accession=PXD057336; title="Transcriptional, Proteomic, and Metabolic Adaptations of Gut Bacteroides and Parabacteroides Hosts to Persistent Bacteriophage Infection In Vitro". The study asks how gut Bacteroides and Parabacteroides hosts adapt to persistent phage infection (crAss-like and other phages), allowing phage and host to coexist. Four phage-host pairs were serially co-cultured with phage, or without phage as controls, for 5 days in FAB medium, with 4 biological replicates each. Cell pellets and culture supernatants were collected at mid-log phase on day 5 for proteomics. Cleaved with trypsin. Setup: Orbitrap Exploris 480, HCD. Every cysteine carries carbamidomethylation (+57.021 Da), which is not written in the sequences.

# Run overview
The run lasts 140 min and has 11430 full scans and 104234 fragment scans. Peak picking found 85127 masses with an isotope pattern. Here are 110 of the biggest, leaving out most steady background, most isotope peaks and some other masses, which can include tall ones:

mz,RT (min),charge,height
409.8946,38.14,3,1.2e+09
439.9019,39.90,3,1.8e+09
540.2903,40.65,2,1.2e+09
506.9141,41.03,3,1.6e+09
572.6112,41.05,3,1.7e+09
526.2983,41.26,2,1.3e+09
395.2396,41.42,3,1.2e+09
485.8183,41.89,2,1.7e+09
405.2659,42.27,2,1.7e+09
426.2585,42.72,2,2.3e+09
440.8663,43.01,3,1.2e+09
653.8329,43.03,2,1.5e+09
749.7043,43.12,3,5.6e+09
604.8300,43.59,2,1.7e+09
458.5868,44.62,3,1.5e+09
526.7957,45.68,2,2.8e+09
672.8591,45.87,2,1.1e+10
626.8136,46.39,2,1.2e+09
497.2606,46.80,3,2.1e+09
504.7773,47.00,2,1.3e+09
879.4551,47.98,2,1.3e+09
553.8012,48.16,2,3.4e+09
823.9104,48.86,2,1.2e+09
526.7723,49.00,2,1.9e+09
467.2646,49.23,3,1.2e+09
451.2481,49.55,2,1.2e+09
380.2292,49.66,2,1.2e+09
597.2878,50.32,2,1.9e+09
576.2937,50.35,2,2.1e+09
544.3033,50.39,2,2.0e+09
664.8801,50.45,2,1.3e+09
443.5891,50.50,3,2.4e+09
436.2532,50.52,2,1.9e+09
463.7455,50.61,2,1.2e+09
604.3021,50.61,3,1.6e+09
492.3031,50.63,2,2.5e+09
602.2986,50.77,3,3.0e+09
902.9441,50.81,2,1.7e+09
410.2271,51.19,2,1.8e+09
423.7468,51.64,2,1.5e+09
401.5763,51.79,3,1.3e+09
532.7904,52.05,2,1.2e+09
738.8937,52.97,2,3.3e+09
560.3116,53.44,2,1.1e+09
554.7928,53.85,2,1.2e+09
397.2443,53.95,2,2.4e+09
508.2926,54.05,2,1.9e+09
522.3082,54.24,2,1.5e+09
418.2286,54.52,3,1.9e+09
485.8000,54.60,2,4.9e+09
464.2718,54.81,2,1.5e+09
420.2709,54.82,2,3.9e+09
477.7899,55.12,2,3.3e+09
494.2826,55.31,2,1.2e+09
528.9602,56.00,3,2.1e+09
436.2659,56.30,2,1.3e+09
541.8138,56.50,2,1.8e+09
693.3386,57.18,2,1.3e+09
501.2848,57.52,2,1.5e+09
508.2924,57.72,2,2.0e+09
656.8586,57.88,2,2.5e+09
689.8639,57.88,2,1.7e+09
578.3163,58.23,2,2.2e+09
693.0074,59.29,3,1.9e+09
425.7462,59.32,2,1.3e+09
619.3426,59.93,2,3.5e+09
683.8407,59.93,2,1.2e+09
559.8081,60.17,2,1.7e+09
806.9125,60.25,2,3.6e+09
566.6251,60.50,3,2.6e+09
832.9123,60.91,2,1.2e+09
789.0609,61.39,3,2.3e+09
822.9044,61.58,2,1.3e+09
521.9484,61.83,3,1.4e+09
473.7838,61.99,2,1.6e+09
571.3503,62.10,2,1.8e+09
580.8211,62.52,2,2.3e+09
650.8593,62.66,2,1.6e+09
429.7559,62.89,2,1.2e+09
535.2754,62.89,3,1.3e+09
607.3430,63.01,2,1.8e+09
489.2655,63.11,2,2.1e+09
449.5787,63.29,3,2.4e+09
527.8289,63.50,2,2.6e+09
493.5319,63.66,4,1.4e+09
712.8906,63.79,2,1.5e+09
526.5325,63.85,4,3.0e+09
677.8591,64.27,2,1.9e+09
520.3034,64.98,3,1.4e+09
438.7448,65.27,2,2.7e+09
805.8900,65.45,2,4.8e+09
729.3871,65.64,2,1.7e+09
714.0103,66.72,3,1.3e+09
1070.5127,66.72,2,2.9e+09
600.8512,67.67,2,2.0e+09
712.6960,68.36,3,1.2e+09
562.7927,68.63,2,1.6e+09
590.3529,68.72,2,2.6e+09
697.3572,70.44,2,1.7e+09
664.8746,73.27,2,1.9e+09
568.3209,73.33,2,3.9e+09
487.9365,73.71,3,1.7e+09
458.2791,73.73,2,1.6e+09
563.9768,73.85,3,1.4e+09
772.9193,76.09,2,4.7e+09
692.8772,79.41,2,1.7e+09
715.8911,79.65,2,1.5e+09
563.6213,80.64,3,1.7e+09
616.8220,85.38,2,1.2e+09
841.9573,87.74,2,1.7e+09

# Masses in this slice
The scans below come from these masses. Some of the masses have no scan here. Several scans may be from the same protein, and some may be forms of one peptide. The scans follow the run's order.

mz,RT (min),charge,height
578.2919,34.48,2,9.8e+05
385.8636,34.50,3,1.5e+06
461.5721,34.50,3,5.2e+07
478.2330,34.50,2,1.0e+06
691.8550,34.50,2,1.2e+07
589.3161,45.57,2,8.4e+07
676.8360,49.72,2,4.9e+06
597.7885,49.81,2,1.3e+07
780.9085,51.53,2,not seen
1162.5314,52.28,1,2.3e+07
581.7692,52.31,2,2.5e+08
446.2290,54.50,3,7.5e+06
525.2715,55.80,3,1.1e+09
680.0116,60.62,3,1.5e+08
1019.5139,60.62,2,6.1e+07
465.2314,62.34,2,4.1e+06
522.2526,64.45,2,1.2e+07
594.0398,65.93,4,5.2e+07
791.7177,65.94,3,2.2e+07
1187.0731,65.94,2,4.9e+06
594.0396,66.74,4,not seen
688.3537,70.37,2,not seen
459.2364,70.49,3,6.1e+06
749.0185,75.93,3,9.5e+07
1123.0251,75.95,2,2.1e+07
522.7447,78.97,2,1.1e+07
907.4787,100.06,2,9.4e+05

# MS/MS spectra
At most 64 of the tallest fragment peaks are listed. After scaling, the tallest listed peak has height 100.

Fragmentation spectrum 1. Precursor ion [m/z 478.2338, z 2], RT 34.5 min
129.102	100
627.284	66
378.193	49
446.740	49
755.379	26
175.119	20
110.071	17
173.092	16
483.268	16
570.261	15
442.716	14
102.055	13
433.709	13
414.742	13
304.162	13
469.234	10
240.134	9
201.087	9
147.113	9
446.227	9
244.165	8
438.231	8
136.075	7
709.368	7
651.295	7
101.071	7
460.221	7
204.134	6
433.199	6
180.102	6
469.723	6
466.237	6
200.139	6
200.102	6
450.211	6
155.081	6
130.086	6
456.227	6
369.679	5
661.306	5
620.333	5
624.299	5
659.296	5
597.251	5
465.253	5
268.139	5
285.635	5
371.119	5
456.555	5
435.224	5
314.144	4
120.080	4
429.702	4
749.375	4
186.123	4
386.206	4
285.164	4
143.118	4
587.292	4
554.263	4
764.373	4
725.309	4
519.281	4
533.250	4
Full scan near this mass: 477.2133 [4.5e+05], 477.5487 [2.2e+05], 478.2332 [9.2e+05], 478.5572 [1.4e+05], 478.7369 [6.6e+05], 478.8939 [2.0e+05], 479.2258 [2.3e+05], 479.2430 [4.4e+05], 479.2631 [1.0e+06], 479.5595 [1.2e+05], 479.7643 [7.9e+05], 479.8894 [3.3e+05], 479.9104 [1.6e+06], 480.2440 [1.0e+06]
Marked peaks:
- 102.055: immonium E
- 110.071: immonium H
- 173.092: a_2
- 175.119: y_1
- 186.123: int(KG)
- 201.087: b_2
- 285.635: y_4++
- 304.162: y_2
- 314.144: y_5++
- 369.679: y_6-NH3++
- 378.193: y_6++
- 386.206: b_4
- 433.199: y_3
- 433.709: y_7-H2O++
- 442.716: y_7++
- 469.234: parent-H2O++
- 469.723: parent-NH3++
- 570.261: y_4
- 627.284: y_5
- 755.379: y_6
Possible identities: {"AEKGHEER": "99%"}
Protein: Rubrerythrin (DWX27_14390, A0AAQ0RRC4, Bacteroides intestinalis)

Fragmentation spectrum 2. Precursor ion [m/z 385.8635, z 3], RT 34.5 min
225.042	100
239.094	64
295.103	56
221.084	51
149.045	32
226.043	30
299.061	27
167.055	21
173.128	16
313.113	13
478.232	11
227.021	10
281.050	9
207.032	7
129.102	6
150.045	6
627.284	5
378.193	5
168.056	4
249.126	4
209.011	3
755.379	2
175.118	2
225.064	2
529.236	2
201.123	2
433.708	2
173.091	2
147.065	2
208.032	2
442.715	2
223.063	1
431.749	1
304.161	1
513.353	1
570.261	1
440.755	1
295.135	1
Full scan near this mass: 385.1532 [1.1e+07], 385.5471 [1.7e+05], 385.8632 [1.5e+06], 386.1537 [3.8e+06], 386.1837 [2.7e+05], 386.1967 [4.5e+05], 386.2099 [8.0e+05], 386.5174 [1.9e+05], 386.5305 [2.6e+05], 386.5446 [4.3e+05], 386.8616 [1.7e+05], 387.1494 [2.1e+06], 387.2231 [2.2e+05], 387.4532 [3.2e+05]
Relative to scan 1, this peptide measures about 200.12 Da heavier. The two peak together, so the shorter may have broken off the longer in the ion source. Recurring here: scan 1's y_1, y_2, y_4, y_5, y_6, y_6++ and y_7++.
Marked peaks:
- 173.128: a_2
- 175.118: y_1
- 201.123: b_2
- 304.161: y_2
- 378.193: y_6++
- 433.708: y_7-H2O++
- 442.715: y_7++
- 478.232: y_8++
- 570.261: y_4
- 627.284: y_5
- 755.379: y_6
Possible identities: {"SIAEKGHEER": "90%"}
Protein: Rubrerythrin (DWX27_14390, A0AAQ0RRC4, Bacteroides intestinalis)

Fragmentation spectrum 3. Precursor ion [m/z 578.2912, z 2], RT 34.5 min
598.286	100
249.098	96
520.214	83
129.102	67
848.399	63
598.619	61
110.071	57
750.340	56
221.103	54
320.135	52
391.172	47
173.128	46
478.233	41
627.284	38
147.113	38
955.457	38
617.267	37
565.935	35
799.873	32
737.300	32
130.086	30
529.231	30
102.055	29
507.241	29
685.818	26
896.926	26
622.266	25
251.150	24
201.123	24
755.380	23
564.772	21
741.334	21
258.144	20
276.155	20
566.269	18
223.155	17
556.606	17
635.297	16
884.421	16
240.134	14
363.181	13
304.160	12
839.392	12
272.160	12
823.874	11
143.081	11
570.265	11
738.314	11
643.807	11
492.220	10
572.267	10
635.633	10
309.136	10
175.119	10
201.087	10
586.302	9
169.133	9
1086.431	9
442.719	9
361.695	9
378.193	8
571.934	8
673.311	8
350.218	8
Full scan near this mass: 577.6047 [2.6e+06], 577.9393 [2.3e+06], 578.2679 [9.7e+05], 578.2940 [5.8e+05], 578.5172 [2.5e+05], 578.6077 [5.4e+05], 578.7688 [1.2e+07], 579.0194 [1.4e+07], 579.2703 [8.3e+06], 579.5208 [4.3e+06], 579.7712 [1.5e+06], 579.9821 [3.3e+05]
Same neutral mass as scan 2, in a different charge state and at about the same time. The peaks in common include scan 2's y_1, y_2, y_4, y_5, y_6, y_6++, y_7++ and y_8++.
Marked peaks:
- 102.055: immonium E
- 110.071: immonium H
- 173.128: a_2
- 175.119: y_1
- 201.123: b_2
- 272.160: b_3
- 304.160: y_2
- 378.193: y_6++
- 442.719: y_7++
- 478.233: y_8++
- 570.265: y_4
- 627.284: y_5
- 755.380: y_6
- 884.421: y_7
- 955.457: y_8
Possible identities: {"SIAEKGHEER": "99%"}
Protein: Rubrerythrin (DWX27_14390, A0AAQ0RRC4, Bacteroides intestinalis)

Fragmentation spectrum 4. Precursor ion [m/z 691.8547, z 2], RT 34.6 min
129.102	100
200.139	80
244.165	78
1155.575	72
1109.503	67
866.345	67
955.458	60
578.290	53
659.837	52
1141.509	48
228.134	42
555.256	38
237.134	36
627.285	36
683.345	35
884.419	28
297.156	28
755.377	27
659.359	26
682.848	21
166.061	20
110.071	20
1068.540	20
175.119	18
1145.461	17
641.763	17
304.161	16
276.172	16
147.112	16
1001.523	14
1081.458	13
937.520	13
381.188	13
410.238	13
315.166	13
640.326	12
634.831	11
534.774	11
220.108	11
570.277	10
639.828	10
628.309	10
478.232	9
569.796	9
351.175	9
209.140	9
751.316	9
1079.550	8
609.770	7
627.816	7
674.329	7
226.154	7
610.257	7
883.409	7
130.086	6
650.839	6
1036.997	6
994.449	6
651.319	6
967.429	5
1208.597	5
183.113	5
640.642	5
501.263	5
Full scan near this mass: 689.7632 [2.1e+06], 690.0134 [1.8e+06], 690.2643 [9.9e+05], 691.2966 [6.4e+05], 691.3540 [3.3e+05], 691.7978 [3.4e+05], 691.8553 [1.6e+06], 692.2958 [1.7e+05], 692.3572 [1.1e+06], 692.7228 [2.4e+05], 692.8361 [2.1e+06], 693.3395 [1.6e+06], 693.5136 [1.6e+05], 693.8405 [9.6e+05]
Against scan 2, the neutral mass is about 227.13 Da heavier. The two peak together, so the shorter may have broken off the longer in the ion source. The peaks in common include that scan's y_1, y_2, y_5, y_6 and y_8++.
Marked peaks:
- 110.071: immonium H
- 175.119: y_1
- 200.139: a_2
- 228.134: b_2
- 297.156: b_3-H2O
- 304.161: y_2
- 315.166: b_3
- 410.238: b_4-H2O
- 478.232: y_8++
- 534.774: y_9++
- 578.290: y_10++
- 610.257: y_5-NH3
- 627.285: y_5
- 634.831: y_11++
- 682.848: parent-H2O++
- 683.345: parent-NH3++
- 755.377: y_6
- 884.419: y_7
- 955.458: y_8
- 1068.540: y_9
- 1079.550: b_10
- 1155.575: y_10
- 1208.597: b_11
Possible identities: {"NISIAEKGHEER": "99%"}
Protein: Rubrerythrin (DWX27_14390, A0AAQ0RRC4, Bacteroides intestinalis)

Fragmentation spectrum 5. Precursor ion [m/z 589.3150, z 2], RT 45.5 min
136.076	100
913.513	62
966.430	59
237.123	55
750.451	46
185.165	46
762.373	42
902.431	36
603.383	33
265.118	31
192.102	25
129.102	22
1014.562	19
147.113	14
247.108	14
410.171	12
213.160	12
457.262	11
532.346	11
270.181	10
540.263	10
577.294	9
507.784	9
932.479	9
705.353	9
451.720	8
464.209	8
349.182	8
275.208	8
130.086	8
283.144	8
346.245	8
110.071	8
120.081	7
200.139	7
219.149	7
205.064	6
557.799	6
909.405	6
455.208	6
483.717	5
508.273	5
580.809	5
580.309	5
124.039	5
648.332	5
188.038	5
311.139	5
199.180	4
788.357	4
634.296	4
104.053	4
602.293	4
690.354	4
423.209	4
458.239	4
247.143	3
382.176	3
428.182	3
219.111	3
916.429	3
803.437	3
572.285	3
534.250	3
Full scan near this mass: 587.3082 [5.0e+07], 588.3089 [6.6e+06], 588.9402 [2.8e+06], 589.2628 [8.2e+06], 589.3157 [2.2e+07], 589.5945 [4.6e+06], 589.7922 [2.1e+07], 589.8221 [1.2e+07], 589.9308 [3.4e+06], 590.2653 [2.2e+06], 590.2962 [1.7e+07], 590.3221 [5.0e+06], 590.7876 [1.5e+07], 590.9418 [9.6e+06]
Marked peaks:
- 120.081: immonium F
- 129.102: y_1-H2O
- 130.086: y_1-NH3
- 136.076: immonium Y
- 147.113: y_1
- 200.139: int(AK)
- 219.111: int(FA)
- 237.123: a_2
- 247.108: b_2-H2O
- 265.118: b_2
- 275.208: y_2
- 283.144: int(YF-CO)
- 311.139: int(YF)
- 346.245: y_3
- 382.176: int(YFA)
- 410.171: b_3-H2O
- 428.182: b_3
- 457.262: y_8++
- 507.784: y_9++
- 532.346: y_5
- 580.309: parent-H2O++
- 580.809: parent-NH3++
- 603.383: y_6
- 750.451: y_7
- 913.513: y_8
- 1014.562: y_9
Possible identities: {"YTYFASVAKK": "99%"}
Protein: Rubrerythrin (DWX27_14390, A0AAQ0RRC4, Bacteroides intestinalis)
Likely interfering peptide: VIGM[Oxidation]GGALDSSR, charge 2, m/z 589.79; its peaks: b_2 213.160, b_3 270.181, y_3 349.182, y_4 464.209, y_5 577.294, b_7 602.293, y_6 648.332, y_7 705.353, y_8 762.373, y_9 909.405, y_10 966.430

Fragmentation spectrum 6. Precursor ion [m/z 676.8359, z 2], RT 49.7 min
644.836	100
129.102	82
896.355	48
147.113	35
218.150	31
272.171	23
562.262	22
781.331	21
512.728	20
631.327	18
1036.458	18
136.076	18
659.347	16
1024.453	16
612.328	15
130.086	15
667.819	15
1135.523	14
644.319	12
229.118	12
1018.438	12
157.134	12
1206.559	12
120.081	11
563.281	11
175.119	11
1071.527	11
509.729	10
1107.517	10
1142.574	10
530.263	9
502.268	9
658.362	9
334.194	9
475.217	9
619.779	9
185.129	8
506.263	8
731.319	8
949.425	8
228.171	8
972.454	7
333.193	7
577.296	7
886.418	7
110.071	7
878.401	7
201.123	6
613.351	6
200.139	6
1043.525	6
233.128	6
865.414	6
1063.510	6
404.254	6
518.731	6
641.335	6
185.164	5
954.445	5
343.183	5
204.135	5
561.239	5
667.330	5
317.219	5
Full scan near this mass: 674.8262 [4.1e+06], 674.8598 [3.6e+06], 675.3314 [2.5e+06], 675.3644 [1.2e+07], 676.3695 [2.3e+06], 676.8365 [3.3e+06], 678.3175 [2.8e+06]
Marked peaks:
- 120.081: immonium F
- 129.102: y_1-H2O
- 130.086: y_1-NH3
- 136.076: immonium Y
- 147.113: y_1
- 200.139: y_2-H2O
- 201.123: y_2-NH3
- 218.150: y_2
- 317.219: y_3
- 404.254: y_4
- 475.217: b_7++
- 509.729: b_8-H2O++
- 518.731: b_8++
- 644.836: parent-CH4SO++
- 731.319: b_5
- 949.425: b_7
- 972.454: b_8-CH4SO
- 1018.438: b_8-H2O
- 1036.458: b_8
- 1071.527: b_9-CH4SO
- 1135.523: b_9
- 1206.559: b_10
Possible identities: {"M[Oxidation]RYTYFASVAK": "99%"}
Protein: Rubrerythrin (DWX27_14390, A0AAQ0RRC4, Bacteroides intestinalis)

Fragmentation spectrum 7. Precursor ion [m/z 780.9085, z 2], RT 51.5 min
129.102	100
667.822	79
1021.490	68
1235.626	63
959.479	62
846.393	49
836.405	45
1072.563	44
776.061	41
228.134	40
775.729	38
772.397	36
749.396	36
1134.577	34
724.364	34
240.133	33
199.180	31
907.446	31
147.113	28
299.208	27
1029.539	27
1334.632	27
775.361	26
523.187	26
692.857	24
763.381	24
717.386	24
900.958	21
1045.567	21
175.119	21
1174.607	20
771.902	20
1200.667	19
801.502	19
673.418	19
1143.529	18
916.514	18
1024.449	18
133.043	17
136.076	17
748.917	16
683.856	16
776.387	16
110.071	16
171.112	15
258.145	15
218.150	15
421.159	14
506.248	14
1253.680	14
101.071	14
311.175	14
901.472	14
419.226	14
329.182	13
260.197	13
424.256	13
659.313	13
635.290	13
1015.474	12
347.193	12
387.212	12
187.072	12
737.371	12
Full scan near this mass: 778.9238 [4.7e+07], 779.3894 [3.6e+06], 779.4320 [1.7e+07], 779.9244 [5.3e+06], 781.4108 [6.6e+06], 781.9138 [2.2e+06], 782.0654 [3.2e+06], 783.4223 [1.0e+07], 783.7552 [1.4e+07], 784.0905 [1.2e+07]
Marked peaks:
- 133.043: immonium C(cam)
- 175.119: y_1
- 199.180: a_2
- 387.212: b_3
- 659.313: y_11-NH3++
- 667.822: y_11++
- 724.364: y_12++
- 771.902: parent-H2O++
- 772.397: parent-NH3++
- 801.502: y_7
- 916.514: y_8
- 1045.567: y_9
- 1174.607: y_10
- 1334.632: y_11
Possible identities: {"LLCEEDKANSIIR": "99%"}
Protein: histidine kinase (luxQ_6, A0A6N2TF43, Bacteroides intestinalis)
Likely interfering peptide: EGVEKGNTEAQKLIANAQDEAK, charge 3, m/z 781.73; its peaks: y_1 147.113, b_2 187.072, y_2 218.150, y_3 347.193, y_7 775.361, y_8 846.393, y_9 959.479, b_10 1015.474, y_10 1072.563, b_11 1143.529

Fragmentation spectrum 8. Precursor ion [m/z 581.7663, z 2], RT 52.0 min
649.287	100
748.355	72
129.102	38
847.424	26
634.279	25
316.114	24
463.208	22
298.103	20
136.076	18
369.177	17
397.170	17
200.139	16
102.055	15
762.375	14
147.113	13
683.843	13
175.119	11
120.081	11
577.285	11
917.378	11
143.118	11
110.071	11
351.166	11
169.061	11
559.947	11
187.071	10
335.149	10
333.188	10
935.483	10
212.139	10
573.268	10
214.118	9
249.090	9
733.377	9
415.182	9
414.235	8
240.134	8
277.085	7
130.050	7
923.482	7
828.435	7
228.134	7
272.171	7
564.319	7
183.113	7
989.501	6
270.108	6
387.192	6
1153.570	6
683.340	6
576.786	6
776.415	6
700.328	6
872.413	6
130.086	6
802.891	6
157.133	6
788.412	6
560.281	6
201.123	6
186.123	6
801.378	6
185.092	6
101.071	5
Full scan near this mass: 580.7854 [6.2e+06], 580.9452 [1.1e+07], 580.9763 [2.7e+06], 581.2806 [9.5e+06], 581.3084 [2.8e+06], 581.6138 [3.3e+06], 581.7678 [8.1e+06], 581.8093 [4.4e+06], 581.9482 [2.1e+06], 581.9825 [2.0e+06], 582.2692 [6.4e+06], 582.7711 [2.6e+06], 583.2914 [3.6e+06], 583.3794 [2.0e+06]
Marked peaks:
- 101.071: immonium Q
- 102.055: a_1
- 169.061: b_2-H2O
- 175.119: y_1
- 187.071: b_2
- 298.103: b_3-H2O
- 316.114: b_3
- 335.149: y_2
- 397.170: b_4-H2O
- 415.182: b_4
- 463.208: y_3
- 649.287: y_4
- 700.328: b_6
- 748.355: y_5
- 847.424: y_6
Possible identities: {"EGEVVWQCR": "90%"}
Protein: Rubrerythrin (DWX27_14390, A0AAQ0RRC4, Bacteroides intestinalis)
Likely interfering peptide: M[Oxidation]EVNVYNIKGEDTGR, charge 3, m/z 580.95; its peaks: b_2 277.085, y_3 333.188, y_6 634.279, y_7 762.375, y_9 989.501

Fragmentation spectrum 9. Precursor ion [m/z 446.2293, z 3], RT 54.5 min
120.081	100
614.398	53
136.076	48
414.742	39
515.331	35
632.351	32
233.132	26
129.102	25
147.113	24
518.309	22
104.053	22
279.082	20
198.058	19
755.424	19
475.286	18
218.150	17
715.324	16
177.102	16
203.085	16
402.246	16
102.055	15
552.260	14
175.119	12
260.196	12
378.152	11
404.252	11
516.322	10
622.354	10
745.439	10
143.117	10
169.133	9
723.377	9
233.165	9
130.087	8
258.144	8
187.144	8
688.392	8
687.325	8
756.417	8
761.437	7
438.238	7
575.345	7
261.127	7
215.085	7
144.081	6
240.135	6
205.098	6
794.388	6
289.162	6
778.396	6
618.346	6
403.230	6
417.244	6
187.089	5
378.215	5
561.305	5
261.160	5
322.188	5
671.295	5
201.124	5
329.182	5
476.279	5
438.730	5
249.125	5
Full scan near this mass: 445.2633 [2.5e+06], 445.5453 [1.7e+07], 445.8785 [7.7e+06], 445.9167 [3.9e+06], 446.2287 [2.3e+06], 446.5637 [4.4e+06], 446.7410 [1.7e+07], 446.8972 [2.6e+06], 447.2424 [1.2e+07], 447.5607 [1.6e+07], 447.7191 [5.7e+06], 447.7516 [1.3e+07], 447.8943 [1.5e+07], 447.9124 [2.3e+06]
Compared with scan 6, the neutral mass is about 15.99 Da lighter. Recurring here: that scan's y_1, y_2 and y_4. Shifted by that mass: scan 6's b_5 to 715.324.
Marked peaks:
- 104.053: immonium M
- 120.081: immonium F
- 129.102: y_1-H2O
- 130.087: y_1-NH3
- 136.076: immonium Y
- 147.113: y_1
- 201.124: y_2-NH3
- 218.150: y_2
- 240.135: int(ASV-H2O)
- 258.144: int(ASV)
- 329.182: int(ASVA)
- 404.252: y_4
- 475.286: y_5
- 552.260: b_4
- 622.354: y_6
- 687.325: a_5
- 715.324: b_5
Possible identities: {"MRYTYFASVAK": "99%"}
Protein: Rubrerythrin (DWX27_14390, A0AAQ0RRC4, Bacteroides intestinalis)
Likely interfering peptide: M[Oxidation]MVILNR, charge 2, m/z 446.74; its peaks: y_1 175.119, b_2 279.082, y_2 289.162, b_3 378.152, y_3 402.246, y_4 515.331, y_5 614.398, y_6 745.439

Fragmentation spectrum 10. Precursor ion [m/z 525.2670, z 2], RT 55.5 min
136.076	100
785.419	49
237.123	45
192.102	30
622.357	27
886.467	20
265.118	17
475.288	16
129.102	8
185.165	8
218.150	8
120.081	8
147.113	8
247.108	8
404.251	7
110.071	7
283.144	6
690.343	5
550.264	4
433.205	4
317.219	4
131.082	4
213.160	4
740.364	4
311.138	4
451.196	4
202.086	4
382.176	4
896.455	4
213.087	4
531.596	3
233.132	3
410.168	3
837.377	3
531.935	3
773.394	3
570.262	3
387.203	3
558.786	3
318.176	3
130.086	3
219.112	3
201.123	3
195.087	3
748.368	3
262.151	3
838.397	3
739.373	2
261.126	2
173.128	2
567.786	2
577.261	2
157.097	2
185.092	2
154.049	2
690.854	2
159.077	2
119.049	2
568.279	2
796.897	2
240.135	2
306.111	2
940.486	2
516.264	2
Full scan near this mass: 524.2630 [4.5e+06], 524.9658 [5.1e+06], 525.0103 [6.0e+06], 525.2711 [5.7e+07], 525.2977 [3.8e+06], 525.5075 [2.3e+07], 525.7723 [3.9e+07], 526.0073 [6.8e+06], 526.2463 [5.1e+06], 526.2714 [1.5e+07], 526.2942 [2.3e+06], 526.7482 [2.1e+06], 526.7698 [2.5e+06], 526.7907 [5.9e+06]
Against scan 5, this peptide measures about 128.10 Da lighter. Recurring here: that scan's b_2 and y_1. Moved by the same mass: scan 5's y_3 to 218.150 (y_2 here), y_5 to 404.251 (y_4 here), y_6 to 475.288 (y_5 here), y_7 to 622.357 (y_6 here), y_8 to 785.419 (y_7 here).
Marked peaks:
- 120.081: immonium F
- 129.102: y_1-H2O
- 130.086: y_1-NH3
- 131.082: int(AS-CO)
- 136.076: immonium Y
- 147.113: y_1
- 159.077: int(AS)
- 201.123: y_2-NH3
- 218.150: y_2
- 219.112: int(FA)
- 237.123: a_2
- 247.108: b_2-H2O
- 265.118: b_2
- 283.144: int(YF-CO)
- 311.138: int(YF)
- 317.219: y_3
- 382.176: int(YFA)
- 404.251: y_4
- 410.168: b_3-H2O
- 475.288: y_5
- 516.264: parent-H2O++
- 622.357: y_6
- 785.419: y_7
- 886.467: y_8
Possible identities: {"YTYFASVAK": "99%"}
Protein: Rubrerythrin (DWX27_14390, A0AAQ0RRC4, Bacteroides intestinalis)

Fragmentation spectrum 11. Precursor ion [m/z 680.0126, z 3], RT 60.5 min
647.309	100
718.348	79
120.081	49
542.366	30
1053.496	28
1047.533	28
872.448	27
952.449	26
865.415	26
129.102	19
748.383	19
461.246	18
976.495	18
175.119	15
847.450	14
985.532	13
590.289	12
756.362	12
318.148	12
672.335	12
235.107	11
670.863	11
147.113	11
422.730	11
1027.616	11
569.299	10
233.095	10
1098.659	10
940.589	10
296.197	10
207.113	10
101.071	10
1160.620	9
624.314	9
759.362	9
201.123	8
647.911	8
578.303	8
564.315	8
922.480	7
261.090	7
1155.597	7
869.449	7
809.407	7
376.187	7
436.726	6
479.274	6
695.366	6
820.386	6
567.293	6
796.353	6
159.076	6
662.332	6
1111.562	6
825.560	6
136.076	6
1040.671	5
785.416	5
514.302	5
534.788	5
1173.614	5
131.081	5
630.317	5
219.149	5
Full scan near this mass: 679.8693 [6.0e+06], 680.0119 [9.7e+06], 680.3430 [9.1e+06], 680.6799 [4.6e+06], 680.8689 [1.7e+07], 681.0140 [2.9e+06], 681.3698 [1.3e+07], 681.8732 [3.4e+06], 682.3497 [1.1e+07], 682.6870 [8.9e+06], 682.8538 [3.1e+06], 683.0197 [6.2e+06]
Marked peaks:
- 101.071: immonium Q
- 120.081: immonium F
- 131.081: a_2
- 159.076: b_2
- 175.119: y_1
- 207.113: int(SF-CO)
- 235.107: int(SF)
- 436.726: b_8++
- 461.246: y_4
- 534.788: b_10-H2O++
- 578.303: b_11-H2O++
- 590.289: y_5
- 647.309: y_6
- 718.348: y_7
- 759.362: b_7
- 865.415: y_8
- 872.448: b_8
- 952.449: y_9
- 985.532: b_9
- 1053.496: y_10
- 1155.597: b_11-H2O
- 1173.614: b_11
Possible identities: {"GTQTEKNLLTSFAGESQAR": "99%"}
Protein: Rubrerythrin (DWX27_14390, A0AAQ0RRC4, Bacteroides intestinalis)
Likely interfering peptide: VTIAEVTDGTGAVK, charge 2, m/z 680.87; its peaks: y_1 147.113, b_2 201.123, y_8 748.383, y_9 847.450, y_10 976.495, y_11 1047.533, y_12 1160.620

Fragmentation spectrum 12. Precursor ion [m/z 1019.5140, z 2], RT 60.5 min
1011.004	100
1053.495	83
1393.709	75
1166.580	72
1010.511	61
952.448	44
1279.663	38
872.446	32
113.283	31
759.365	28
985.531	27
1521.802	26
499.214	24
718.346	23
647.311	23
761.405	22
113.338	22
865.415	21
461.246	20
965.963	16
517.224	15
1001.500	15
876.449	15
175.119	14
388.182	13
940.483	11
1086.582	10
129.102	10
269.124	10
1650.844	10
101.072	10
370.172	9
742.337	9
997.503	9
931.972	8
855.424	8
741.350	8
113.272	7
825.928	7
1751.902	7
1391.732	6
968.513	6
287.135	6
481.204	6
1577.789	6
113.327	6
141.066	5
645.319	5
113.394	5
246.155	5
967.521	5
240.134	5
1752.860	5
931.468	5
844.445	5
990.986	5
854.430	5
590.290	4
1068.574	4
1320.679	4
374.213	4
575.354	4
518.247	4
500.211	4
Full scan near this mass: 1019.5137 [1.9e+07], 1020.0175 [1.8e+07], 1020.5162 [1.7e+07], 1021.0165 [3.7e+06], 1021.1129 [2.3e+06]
The same neutral mass as scan 11, in a different charge state and at about the same time. Recurring here: that scan's y_1, y_4, y_5, y_6, y_7, y_8, y_9 and y_10.
Marked peaks:
- 141.066: b_2-H2O
- 175.119: y_1
- 246.155: y_2
- 269.124: b_3-H2O
- 287.135: b_3
- 370.172: b_4-H2O
- 374.213: y_3
- 388.182: b_4
- 461.246: y_4
- 499.214: b_5-H2O
- 517.224: b_5
- 518.247: y_10-H2O++
- 590.290: y_5
- 645.319: b_6
- 647.311: y_6
- 718.346: y_7
- 741.350: b_7-H2O
- 742.337: b_7-NH3
- 759.365: b_7
- 761.405: y_14++
- 825.928: y_15++
- 854.430: b_8-H2O
- 855.424: b_8-NH3
- 865.415: y_8
- 872.446: b_8
- 876.449: y_16++
- 931.468: y_17-H2O++
- 931.972: y_17-NH3++
- 940.483: y_17++
- 952.448: y_9
- 967.521: b_9-H2O
- 968.513: b_9-NH3
- 985.531: b_9
- 1010.511: parent-H2O++
- 1011.004: parent-NH3++
- 1053.495: y_10
- 1068.574: b_10-H2O
- 1086.582: b_10
- 1166.580: y_11
- 1279.663: y_12
- 1320.679: b_12
- 1393.709: y_13
- 1521.802: y_14
- 1577.789: b_15
- 1650.844: y_15
- 1751.902: y_16
Possible identities: {"GTQTEKNLLTSFAGESQAR": "99%"}
Protein: Rubrerythrin (DWX27_14390, A0AAQ0RRC4, Bacteroides intestinalis)

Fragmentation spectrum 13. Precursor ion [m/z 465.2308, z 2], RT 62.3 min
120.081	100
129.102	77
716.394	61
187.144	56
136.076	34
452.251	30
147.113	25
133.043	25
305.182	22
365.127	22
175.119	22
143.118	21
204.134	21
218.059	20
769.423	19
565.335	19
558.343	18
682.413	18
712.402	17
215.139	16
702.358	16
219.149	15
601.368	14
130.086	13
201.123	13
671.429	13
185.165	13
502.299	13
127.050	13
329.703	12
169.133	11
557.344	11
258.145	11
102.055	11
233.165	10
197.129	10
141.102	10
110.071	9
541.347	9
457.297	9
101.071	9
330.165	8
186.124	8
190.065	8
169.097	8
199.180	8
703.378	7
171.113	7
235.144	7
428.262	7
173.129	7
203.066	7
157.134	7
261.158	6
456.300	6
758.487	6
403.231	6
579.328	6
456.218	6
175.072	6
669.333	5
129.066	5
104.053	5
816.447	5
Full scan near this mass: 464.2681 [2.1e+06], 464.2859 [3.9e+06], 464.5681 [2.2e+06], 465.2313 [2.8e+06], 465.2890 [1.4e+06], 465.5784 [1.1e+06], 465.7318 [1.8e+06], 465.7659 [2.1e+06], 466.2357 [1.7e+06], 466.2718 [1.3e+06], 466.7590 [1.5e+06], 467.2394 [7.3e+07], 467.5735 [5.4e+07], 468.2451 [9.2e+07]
Marked peaks:
- 120.081: immonium F
- 129.102: y_1-H2O
- 130.086: y_1-NH3
- 133.043: a_1
- 147.113: y_1
- 186.124: y_2-H2O
- 190.065: a_2
- 204.134: y_2
- 218.059: b_2
- 305.182: y_3
- 365.127: b_3
- 452.251: y_4
- 565.335: y_5
- 712.402: y_6
- 769.423: y_7
Possible identities: {"CGFIFTGK": "99%"}
Protein: Rubrerythrin (DWX27_14390, A0AAQ0RRC4, Bacteroides intestinalis)

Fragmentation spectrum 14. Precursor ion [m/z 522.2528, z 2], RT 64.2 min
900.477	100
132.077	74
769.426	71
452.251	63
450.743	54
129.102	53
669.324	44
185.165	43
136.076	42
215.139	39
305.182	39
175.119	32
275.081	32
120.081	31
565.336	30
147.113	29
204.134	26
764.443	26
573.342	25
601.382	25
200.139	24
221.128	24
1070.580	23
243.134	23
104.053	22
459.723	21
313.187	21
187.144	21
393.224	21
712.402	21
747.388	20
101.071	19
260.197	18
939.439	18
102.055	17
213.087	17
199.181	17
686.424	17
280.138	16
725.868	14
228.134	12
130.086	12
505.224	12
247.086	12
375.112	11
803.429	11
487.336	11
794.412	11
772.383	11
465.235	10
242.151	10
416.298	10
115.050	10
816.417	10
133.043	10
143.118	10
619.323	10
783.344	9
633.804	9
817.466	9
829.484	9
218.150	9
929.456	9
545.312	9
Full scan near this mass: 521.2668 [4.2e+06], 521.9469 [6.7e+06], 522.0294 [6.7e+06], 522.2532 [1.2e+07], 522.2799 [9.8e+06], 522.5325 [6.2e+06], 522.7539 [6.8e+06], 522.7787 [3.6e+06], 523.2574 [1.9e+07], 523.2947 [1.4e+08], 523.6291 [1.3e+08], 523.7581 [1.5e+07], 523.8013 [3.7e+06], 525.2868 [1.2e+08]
Compared with scan 13, this peptide measures about 114.04 Da heavier. The peaks in common include that scan's y_1, y_2, y_3, y_4, y_5, y_6 and y_7.
Marked peaks:
- 120.081: immonium F
- 129.102: y_1-H2O
- 130.086: y_1-NH3
- 133.043: immonium C(cam)
- 147.113: y_1
- 204.134: y_2
- 247.086: a_2
- 275.081: b_2
- 305.182: y_3
- 452.251: y_4
- 465.235: y_8++
- 565.336: y_5
- 712.402: y_6
- 769.426: y_7
- 929.456: y_8
Possible identities: {"NCGFIFTGK": "99%"}
Protein: Rubrerythrin (DWX27_14390, A0AAQ0RRC4, Bacteroides intestinalis)
Likely interfering peptide: AAHLPEQMIQNIAK, charge 3, m/z 521.95; its peaks: y_2 218.150, b_3 280.138, b_4 393.224, b_6 619.323, y_6 686.424

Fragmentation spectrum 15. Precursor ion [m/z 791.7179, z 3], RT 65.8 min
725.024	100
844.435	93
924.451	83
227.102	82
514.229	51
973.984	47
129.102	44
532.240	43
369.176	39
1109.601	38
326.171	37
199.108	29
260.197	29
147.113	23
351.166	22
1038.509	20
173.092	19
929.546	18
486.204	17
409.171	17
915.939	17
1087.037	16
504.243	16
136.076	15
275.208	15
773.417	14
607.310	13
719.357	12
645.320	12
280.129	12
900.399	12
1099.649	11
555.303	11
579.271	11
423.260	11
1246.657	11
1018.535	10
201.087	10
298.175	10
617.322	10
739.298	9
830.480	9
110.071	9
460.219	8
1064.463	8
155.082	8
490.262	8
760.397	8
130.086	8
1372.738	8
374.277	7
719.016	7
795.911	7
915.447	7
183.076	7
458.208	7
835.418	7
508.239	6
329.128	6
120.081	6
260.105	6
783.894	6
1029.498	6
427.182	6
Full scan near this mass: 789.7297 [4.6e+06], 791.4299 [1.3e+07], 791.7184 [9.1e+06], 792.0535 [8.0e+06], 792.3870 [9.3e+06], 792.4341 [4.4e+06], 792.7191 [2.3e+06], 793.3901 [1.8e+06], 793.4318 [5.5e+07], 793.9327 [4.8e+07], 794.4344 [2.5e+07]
Marked peaks:
- 110.071: immonium H
- 120.081: immonium F
- 129.102: y_1-H2O
- 130.086: y_1-NH3
- 136.076: immonium Y
- 147.113: y_1
- 173.092: a_2
- 183.076: b_2-H2O
- 199.108: int(PE-CO)
- 201.087: b_2
- 227.102: int(PE)
- 260.105: int(VC)
- 275.208: y_2
- 280.129: b_3-H2O
- 326.171: int(PEV)
- 329.128: int(CPA)
- 374.277: y_3
- 409.171: b_4-H2O
- 427.182: b_4
- 460.219: int(PQAY)
- 486.204: int(PEVC)
- 508.239: b_5-H2O
- 555.303: y_9++
- 579.271: int(PACLH)
- 725.024: y_18+++
- 760.397: y_12++
- 795.911: y_13++
- 844.435: y_14++
- 915.447: y_15-H2O++
- 915.939: y_15-NH3++
- 924.451: y_15++
- 973.984: y_16++
- 1029.498: y_17-H2O++
- 1038.509: y_17++
- 1087.037: y_18++
- 1109.601: y_9
- 1246.657: y_10
Possible identities: {"EAPEVCPACLHPQAYFEVKK": "99%"}
Protein: Rubrerythrin (DWX27_14390, A0AAQ0RRC4, Bacteroides intestinalis)

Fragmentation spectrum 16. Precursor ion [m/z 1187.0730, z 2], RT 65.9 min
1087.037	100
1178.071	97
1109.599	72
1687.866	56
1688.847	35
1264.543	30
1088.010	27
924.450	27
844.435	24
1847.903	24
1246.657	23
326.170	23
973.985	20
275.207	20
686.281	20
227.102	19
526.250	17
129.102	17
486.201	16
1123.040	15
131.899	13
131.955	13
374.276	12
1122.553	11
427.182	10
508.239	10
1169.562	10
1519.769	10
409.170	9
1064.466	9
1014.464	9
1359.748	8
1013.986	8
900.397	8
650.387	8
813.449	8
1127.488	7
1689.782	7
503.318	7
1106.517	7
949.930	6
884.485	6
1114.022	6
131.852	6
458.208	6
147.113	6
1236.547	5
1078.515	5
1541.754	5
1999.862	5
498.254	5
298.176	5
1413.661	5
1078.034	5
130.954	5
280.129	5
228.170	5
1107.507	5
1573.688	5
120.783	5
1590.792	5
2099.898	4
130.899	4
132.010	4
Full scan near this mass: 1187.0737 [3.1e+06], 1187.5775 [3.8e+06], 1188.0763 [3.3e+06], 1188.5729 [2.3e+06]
Same neutral mass as scan 15, in a different charge state and at about the same time. The peaks in common include that scan's y_2, y_3, y_9, y_10, y_14++, y_15++, y_16++ and y_18++.
Marked peaks:
- 129.102: y_1-H2O
- 147.113: y_1
- 227.102: int(PE)
- 228.170: int(VK)
- 275.207: y_2
- 280.129: b_3-H2O
- 326.170: int(PEV)
- 374.276: y_3
- 409.170: b_4-H2O
- 427.182: b_4
- 486.201: int(PEVC)
- 498.254: a_5
- 503.318: y_4
- 508.239: b_5-H2O
- 526.250: b_5
- 650.387: y_5
- 686.281: b_6
- 813.449: y_6
- 844.435: y_14++
- 884.485: y_7
- 924.450: y_15++
- 973.985: y_16++
- 1078.034: y_18-H2O++
- 1078.515: y_18-NH3++
- 1087.037: y_18++
- 1109.599: y_9
- 1114.022: b_19++
- 1122.553: y_19++
- 1127.488: b_10
- 1178.071: parent-H2O++
- 1236.547: a_11
- 1246.657: y_10
- 1264.543: b_11
- 1359.748: y_11
- 1519.769: y_12
- 1687.866: y_14
- 1847.903: y_15
- 1999.862: b_17
Possible identities: {"EAPEVCPACLHPQAYFEVKK": "99%"}
Protein: Rubrerythrin (DWX27_14390, A0AAQ0RRC4, Bacteroides intestinalis)

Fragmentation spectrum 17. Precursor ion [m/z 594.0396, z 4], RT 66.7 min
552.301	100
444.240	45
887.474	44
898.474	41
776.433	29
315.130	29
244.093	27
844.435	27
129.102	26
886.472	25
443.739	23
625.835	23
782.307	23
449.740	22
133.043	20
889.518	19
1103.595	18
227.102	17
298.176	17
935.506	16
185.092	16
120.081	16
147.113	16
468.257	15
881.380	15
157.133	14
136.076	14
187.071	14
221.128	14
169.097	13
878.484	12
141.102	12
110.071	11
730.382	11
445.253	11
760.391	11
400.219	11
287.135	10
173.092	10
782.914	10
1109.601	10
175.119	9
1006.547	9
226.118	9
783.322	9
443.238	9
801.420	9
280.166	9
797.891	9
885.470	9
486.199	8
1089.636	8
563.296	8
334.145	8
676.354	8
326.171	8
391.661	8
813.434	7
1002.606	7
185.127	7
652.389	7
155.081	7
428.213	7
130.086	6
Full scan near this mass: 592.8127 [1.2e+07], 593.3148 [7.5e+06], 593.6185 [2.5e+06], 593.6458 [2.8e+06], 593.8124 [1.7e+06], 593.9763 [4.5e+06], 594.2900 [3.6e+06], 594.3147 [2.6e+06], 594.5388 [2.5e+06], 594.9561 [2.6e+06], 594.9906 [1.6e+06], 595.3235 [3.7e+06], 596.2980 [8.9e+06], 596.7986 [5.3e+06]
The same neutral mass as scan 16, in a different charge state. The peaks in common include scan 16's y_1, y_9 and y_14++.
Marked peaks:
- 110.071: immonium H
- 120.081: immonium F
- 129.102: y_1-H2O
- 130.086: y_1-NH3
- 133.043: immonium C(cam)
- 136.076: immonium Y
- 147.113: y_1
- 173.092: a_2
- 563.296: y_14+++
- 760.391: y_12++
- 844.435: y_14++
- 1109.601: y_9
Possible identities: {"EAPEVCPACLHPQAYFEVKK": "90%"}
Protein: Rubrerythrin (DWX27_14390, A0AAQ0RRC4, Bacteroides intestinalis)
Likely interfering peptide: AGDAITFPAGPEGAHVIR, charge 3, m/z 593.65; its peaks: y_1 175.119, b_3 244.093, b_4 315.130, b_5 428.213, y_6 652.389, y_8 878.484, y_9 935.506, y_10 1006.547, y_11 1103.595

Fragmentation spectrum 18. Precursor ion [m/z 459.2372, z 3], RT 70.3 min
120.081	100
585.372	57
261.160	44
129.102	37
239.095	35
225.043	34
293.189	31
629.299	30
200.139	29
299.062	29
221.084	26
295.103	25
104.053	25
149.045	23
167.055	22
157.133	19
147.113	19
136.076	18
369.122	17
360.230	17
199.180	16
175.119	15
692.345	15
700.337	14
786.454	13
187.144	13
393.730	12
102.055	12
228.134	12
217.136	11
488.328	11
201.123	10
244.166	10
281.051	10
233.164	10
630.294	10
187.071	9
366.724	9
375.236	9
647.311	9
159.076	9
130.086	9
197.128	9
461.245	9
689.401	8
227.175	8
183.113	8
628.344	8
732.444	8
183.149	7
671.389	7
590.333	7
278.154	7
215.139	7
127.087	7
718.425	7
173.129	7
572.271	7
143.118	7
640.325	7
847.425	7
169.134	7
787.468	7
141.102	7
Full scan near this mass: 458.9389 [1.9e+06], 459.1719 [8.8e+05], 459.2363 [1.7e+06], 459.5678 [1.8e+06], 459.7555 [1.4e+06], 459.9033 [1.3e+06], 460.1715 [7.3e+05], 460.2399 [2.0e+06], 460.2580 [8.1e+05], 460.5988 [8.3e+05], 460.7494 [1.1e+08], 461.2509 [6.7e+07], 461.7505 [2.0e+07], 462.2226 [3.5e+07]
Marked peaks:
- 120.081: immonium F
- 175.119: y_1
- 200.139: a_2
- 228.134: b_2
- 461.245: y_4
- 572.271: y_5
- 629.299: y_6
- 700.337: y_7
Possible identities: {"NLLTSFAGE[Dehydrated]SQAR": "70%"}
Protein: Rubrerythrin (DWX27_14390, A0AAQ0RRC4, Bacteroides intestinalis), if the peptide is right

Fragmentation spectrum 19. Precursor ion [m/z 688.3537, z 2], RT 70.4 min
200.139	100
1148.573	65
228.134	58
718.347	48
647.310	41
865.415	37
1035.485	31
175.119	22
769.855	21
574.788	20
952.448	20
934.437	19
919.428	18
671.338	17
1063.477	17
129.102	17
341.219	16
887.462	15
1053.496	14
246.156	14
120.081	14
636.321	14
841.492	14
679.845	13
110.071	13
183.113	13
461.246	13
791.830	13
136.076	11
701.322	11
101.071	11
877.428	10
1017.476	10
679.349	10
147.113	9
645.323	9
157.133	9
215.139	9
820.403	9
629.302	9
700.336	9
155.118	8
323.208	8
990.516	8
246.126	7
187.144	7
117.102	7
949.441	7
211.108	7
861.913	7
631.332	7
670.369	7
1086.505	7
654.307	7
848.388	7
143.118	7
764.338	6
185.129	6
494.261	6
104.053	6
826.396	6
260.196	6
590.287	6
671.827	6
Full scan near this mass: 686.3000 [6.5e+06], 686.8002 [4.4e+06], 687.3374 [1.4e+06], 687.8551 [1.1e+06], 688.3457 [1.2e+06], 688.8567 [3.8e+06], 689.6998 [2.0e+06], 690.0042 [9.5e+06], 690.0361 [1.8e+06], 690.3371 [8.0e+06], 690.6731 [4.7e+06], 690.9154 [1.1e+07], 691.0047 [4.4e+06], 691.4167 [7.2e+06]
Relative to scan 12, this peptide measures about 662.32 Da lighter. The peaks in common include scan 12's y_1, y_2, y_4, y_5, y_6, y_7, y_8 and y_9.
Marked peaks:
- 101.071: immonium Q
- 120.081: immonium F
- 175.119: y_1
- 200.139: a_2
- 211.108: b_2-NH3
- 228.134: b_2
- 246.156: y_2
- 323.208: b_3-H2O
- 341.219: b_3
- 461.246: y_4
- 494.261: b_5-NH3
- 574.788: y_11++
- 590.287: y_5
- 629.302: y_6-H2O
- 631.332: y_12++
- 647.310: y_6
- 679.349: parent-H2O++
- 679.845: parent-H2O++ iso1
- 700.336: y_7-H2O
- 701.322: y_7-NH3
- 718.347: y_7
- 848.388: y_8-NH3
- 865.415: y_8
- 934.437: y_9-H2O
- 952.448: y_9
- 1017.476: y_10-H2O
- 1035.485: y_10
- 1148.573: y_11
Possible identities: {"NLLT[Dehydrated]SFAGESQAR": "70%", "NLLTS[Dehydrated]FAGESQAR": "20%"}
Protein: Rubrerythrin (DWX27_14390, A0AAQ0RRC4, Bacteroides intestinalis)

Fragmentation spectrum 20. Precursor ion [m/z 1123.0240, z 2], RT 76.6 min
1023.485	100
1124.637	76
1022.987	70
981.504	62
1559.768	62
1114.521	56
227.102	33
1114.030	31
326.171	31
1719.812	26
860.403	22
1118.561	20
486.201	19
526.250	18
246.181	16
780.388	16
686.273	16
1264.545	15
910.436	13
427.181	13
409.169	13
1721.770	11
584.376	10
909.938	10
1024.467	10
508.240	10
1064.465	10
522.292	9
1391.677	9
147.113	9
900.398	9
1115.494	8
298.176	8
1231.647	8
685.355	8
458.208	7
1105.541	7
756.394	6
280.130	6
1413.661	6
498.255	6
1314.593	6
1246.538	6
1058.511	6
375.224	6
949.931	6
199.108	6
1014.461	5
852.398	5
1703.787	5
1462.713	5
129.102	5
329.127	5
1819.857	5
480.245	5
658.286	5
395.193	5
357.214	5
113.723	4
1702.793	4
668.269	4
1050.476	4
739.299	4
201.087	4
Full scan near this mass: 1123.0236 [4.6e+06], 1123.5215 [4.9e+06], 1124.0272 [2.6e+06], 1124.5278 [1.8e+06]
Relative to scan 17, this peptide measures about 128.10 Da lighter. Shared peaks include that scan's y_1. Shifted by that mass, divided by the ion's charge: scan 17's y_9 to 981.504 (y_8 here), y_14++ to 780.388 (y_13++ here).
Marked peaks:
- 129.102: y_1-H2O
- 147.113: y_1
- 199.108: int(PE-CO)
- 201.087: b_2
- 227.102: int(PE)
- 246.181: y_2
- 280.130: b_3-H2O
- 326.171: int(PEV)
- 329.127: int(CPA)
- 357.214: y_3-H2O
- 375.224: y_3
- 409.169: b_4-H2O
- 427.181: b_4
- 486.201: int(PEVC)
- 498.255: a_5
- 508.240: b_5-H2O
- 522.292: y_4
- 526.250: b_5
- 668.269: b_6-H2O
- 685.355: y_5
- 756.394: y_6
- 780.388: y_13++
- 860.403: y_14++
- 909.938: y_15++
- 910.436: y_15++ iso1
- 981.504: y_8
- 1022.987: y_17++
- 1023.485: y_17++ iso1
- 1058.511: y_18++
- 1114.521: parent-NH3++
- 1118.561: y_9
- 1231.647: y_10
- 1246.538: b_11-H2O
- 1264.545: b_11
- 1391.677: y_11
- 1462.713: y_12
- 1559.768: y_13
- 1719.812: y_14
Possible identities: {"EAPEVCPACLHPQAYFEVK": "99%"}
Protein: Rubrerythrin (DWX27_14390, A0AAQ0RRC4, Bacteroides intestinalis)

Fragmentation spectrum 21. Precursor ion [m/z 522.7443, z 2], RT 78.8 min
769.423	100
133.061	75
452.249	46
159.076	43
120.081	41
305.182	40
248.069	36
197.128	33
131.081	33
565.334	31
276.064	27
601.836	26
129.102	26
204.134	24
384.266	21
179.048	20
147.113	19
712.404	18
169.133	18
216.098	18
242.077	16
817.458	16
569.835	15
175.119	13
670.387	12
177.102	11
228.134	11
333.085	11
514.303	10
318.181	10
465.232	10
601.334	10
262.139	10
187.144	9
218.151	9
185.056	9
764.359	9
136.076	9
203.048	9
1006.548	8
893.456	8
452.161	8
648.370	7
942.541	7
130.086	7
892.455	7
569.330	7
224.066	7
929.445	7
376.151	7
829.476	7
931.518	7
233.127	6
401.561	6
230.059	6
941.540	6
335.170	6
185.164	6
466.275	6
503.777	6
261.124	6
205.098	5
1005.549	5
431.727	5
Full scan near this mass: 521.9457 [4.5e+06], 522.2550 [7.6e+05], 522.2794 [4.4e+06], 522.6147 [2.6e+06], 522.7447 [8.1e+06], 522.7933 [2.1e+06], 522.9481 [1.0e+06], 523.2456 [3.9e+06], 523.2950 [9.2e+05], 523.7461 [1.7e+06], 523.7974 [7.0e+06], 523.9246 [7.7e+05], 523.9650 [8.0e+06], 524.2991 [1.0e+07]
Against scan 14, this peptide measures about 0.98 Da heavier. The peaks in common include scan 14's y_1, y_2, y_3, y_4, y_5, y_6, y_7 and y_8++. Moved by the same mass: scan 14's b_2 to 276.064.
Marked peaks:
- 120.081: immonium F
- 129.102: y_1-H2O
- 130.086: y_1-NH3
- 147.113: y_1
- 204.134: y_2
- 248.069: a_2
- 276.064: b_2
- 305.182: y_3
- 318.181: int(GFI)
- 333.085: b_3
- 452.249: y_4
- 465.232: y_8++
- 565.334: y_5
- 712.404: y_6
- 769.423: y_7
Possible identities: {"N[Deamidated]CGFIFTGK": "99%"}
Protein: Rubrerythrin (DWX27_14390, A0AAQ0RRC4, Bacteroides intestinalis)

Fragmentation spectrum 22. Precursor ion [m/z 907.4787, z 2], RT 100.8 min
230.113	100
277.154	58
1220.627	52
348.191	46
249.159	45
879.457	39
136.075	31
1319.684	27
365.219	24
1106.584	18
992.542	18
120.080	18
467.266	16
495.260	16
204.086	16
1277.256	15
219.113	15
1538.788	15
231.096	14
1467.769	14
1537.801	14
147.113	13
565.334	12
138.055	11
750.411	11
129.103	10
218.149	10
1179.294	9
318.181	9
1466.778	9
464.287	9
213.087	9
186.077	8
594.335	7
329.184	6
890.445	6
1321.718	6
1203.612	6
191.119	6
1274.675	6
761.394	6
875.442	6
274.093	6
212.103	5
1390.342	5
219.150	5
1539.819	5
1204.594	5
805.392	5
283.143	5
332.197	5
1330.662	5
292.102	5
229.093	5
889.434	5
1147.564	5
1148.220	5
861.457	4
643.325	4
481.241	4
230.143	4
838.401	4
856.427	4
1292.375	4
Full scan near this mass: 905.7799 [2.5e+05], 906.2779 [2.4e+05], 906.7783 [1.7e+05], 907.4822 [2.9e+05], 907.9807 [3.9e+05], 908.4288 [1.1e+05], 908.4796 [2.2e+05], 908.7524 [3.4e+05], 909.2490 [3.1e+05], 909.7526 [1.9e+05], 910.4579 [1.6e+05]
Marked peaks:
- 120.080: immonium F
- 129.103: y_1-H2O
- 136.075: immonium Y
- 147.113: y_1
- 191.119: int(AF-CO)
- 218.149: y_2
- 219.113: int(AF)
- 229.093: int(NN)
- 249.159: a_2
- 277.154: b_2
- 318.181: int(AFV)
- 332.197: int(LAF)
- 348.191: b_3
- 365.219: y_3
- 464.287: y_4
- 467.266: a_4
- 495.260: b_4
- 565.334: y_5
- 594.335: b_5
- 750.411: y_7
- 805.392: b_7-NH3
- 879.457: y_8
- 992.542: y_9
- 1106.584: y_10
- 1203.612: y_11-NH3
- 1220.627: y_11
- 1319.684: y_12
- 1466.778: y_13
- 1467.769: y_13 iso1
- 1537.801: y_14
Possible identities: {"YLAFVNNIENATVFAK": "99%"}
Protein: Rubrerythrin (DWX27_14390, A0AAQ0RRC4, Bacteroides intestinalis)

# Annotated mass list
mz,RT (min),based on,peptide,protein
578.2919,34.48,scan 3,SIAEKGHEER,Rubrerythrin (A0AAQ0RRC4)
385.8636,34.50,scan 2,SIAEKGHEER,Rubrerythrin (A0AAQ0RRC4)
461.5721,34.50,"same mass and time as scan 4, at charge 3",NISIAEKGHEER,Rubrerythrin (A0AAQ0RRC4)
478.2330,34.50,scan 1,AEKGHEER,Rubrerythrin (A0AAQ0RRC4)
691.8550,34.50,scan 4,NISIAEKGHEER,Rubrerythrin (A0AAQ0RRC4)
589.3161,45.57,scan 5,YTYFASVAKK,Rubrerythrin (A0AAQ0RRC4)
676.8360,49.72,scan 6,M[Oxidation]RYTYFASVAK,Rubrerythrin (A0AAQ0RRC4)
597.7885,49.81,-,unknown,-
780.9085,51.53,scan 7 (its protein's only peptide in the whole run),LLCEEDKANSIIR,histidine kinase (A0A6N2TF43) (rests on one peptide)
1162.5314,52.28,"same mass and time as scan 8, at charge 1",EGEVVWQCR,Rubrerythrin (A0AAQ0RRC4)
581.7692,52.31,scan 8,EGEVVWQCR,Rubrerythrin (A0AAQ0RRC4)
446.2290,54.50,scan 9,MRYTYFASVAK,Rubrerythrin (A0AAQ0RRC4)
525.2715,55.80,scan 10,YTYFASVAK,Rubrerythrin (A0AAQ0RRC4)
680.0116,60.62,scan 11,GTQTEKNLLTSFAGESQAR,Rubrerythrin (A0AAQ0RRC4)
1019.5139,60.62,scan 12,GTQTEKNLLTSFAGESQAR,Rubrerythrin (A0AAQ0RRC4)
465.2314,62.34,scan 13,CGFIFTGK,Rubrerythrin (A0AAQ0RRC4)
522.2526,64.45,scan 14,NCGFIFTGK,Rubrerythrin (A0AAQ0RRC4)
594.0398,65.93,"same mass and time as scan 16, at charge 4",EAPEVCPACLHPQAYFEVKK,Rubrerythrin (A0AAQ0RRC4)
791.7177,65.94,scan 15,EAPEVCPACLHPQAYFEVKK,Rubrerythrin (A0AAQ0RRC4)
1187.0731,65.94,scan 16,EAPEVCPACLHPQAYFEVKK,Rubrerythrin (A0AAQ0RRC4)
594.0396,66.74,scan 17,EAPEVCPACLHPQAYFEVKK,Rubrerythrin (A0AAQ0RRC4)
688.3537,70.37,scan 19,NLLT[Dehydrated]SFAGESQAR (site uncertain),Rubrerythrin (A0AAQ0RRC4)
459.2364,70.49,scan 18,NLLTSFAGE[Dehydrated]SQAR (uncertain),"Rubrerythrin (A0AAQ0RRC4), if the peptide is right"
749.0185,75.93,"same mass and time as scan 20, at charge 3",EAPEVCPACLHPQAYFEVK,Rubrerythrin (A0AAQ0RRC4)
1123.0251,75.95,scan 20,EAPEVCPACLHPQAYFEVK,Rubrerythrin (A0AAQ0RRC4)
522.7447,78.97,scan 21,N[Deamidated]CGFIFTGK,Rubrerythrin (A0AAQ0RRC4)
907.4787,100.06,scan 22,YLAFVNNIENATVFAK,Rubrerythrin (A0AAQ0RRC4)

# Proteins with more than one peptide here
- Scans 1, 2, 3, 4, 5, 6, 8, 9, 10, 11, 12, 13, 14, 15, 16, 17, 19, 20, 21 and 22: 14 peptides of Rubrerythrin (DWX27_14390, A0AAQ0RRC4, Bacteroides intestinalis). These scans cover residues 7-37 and 124-189 of its 192 residues. Scan 18 may belong here too.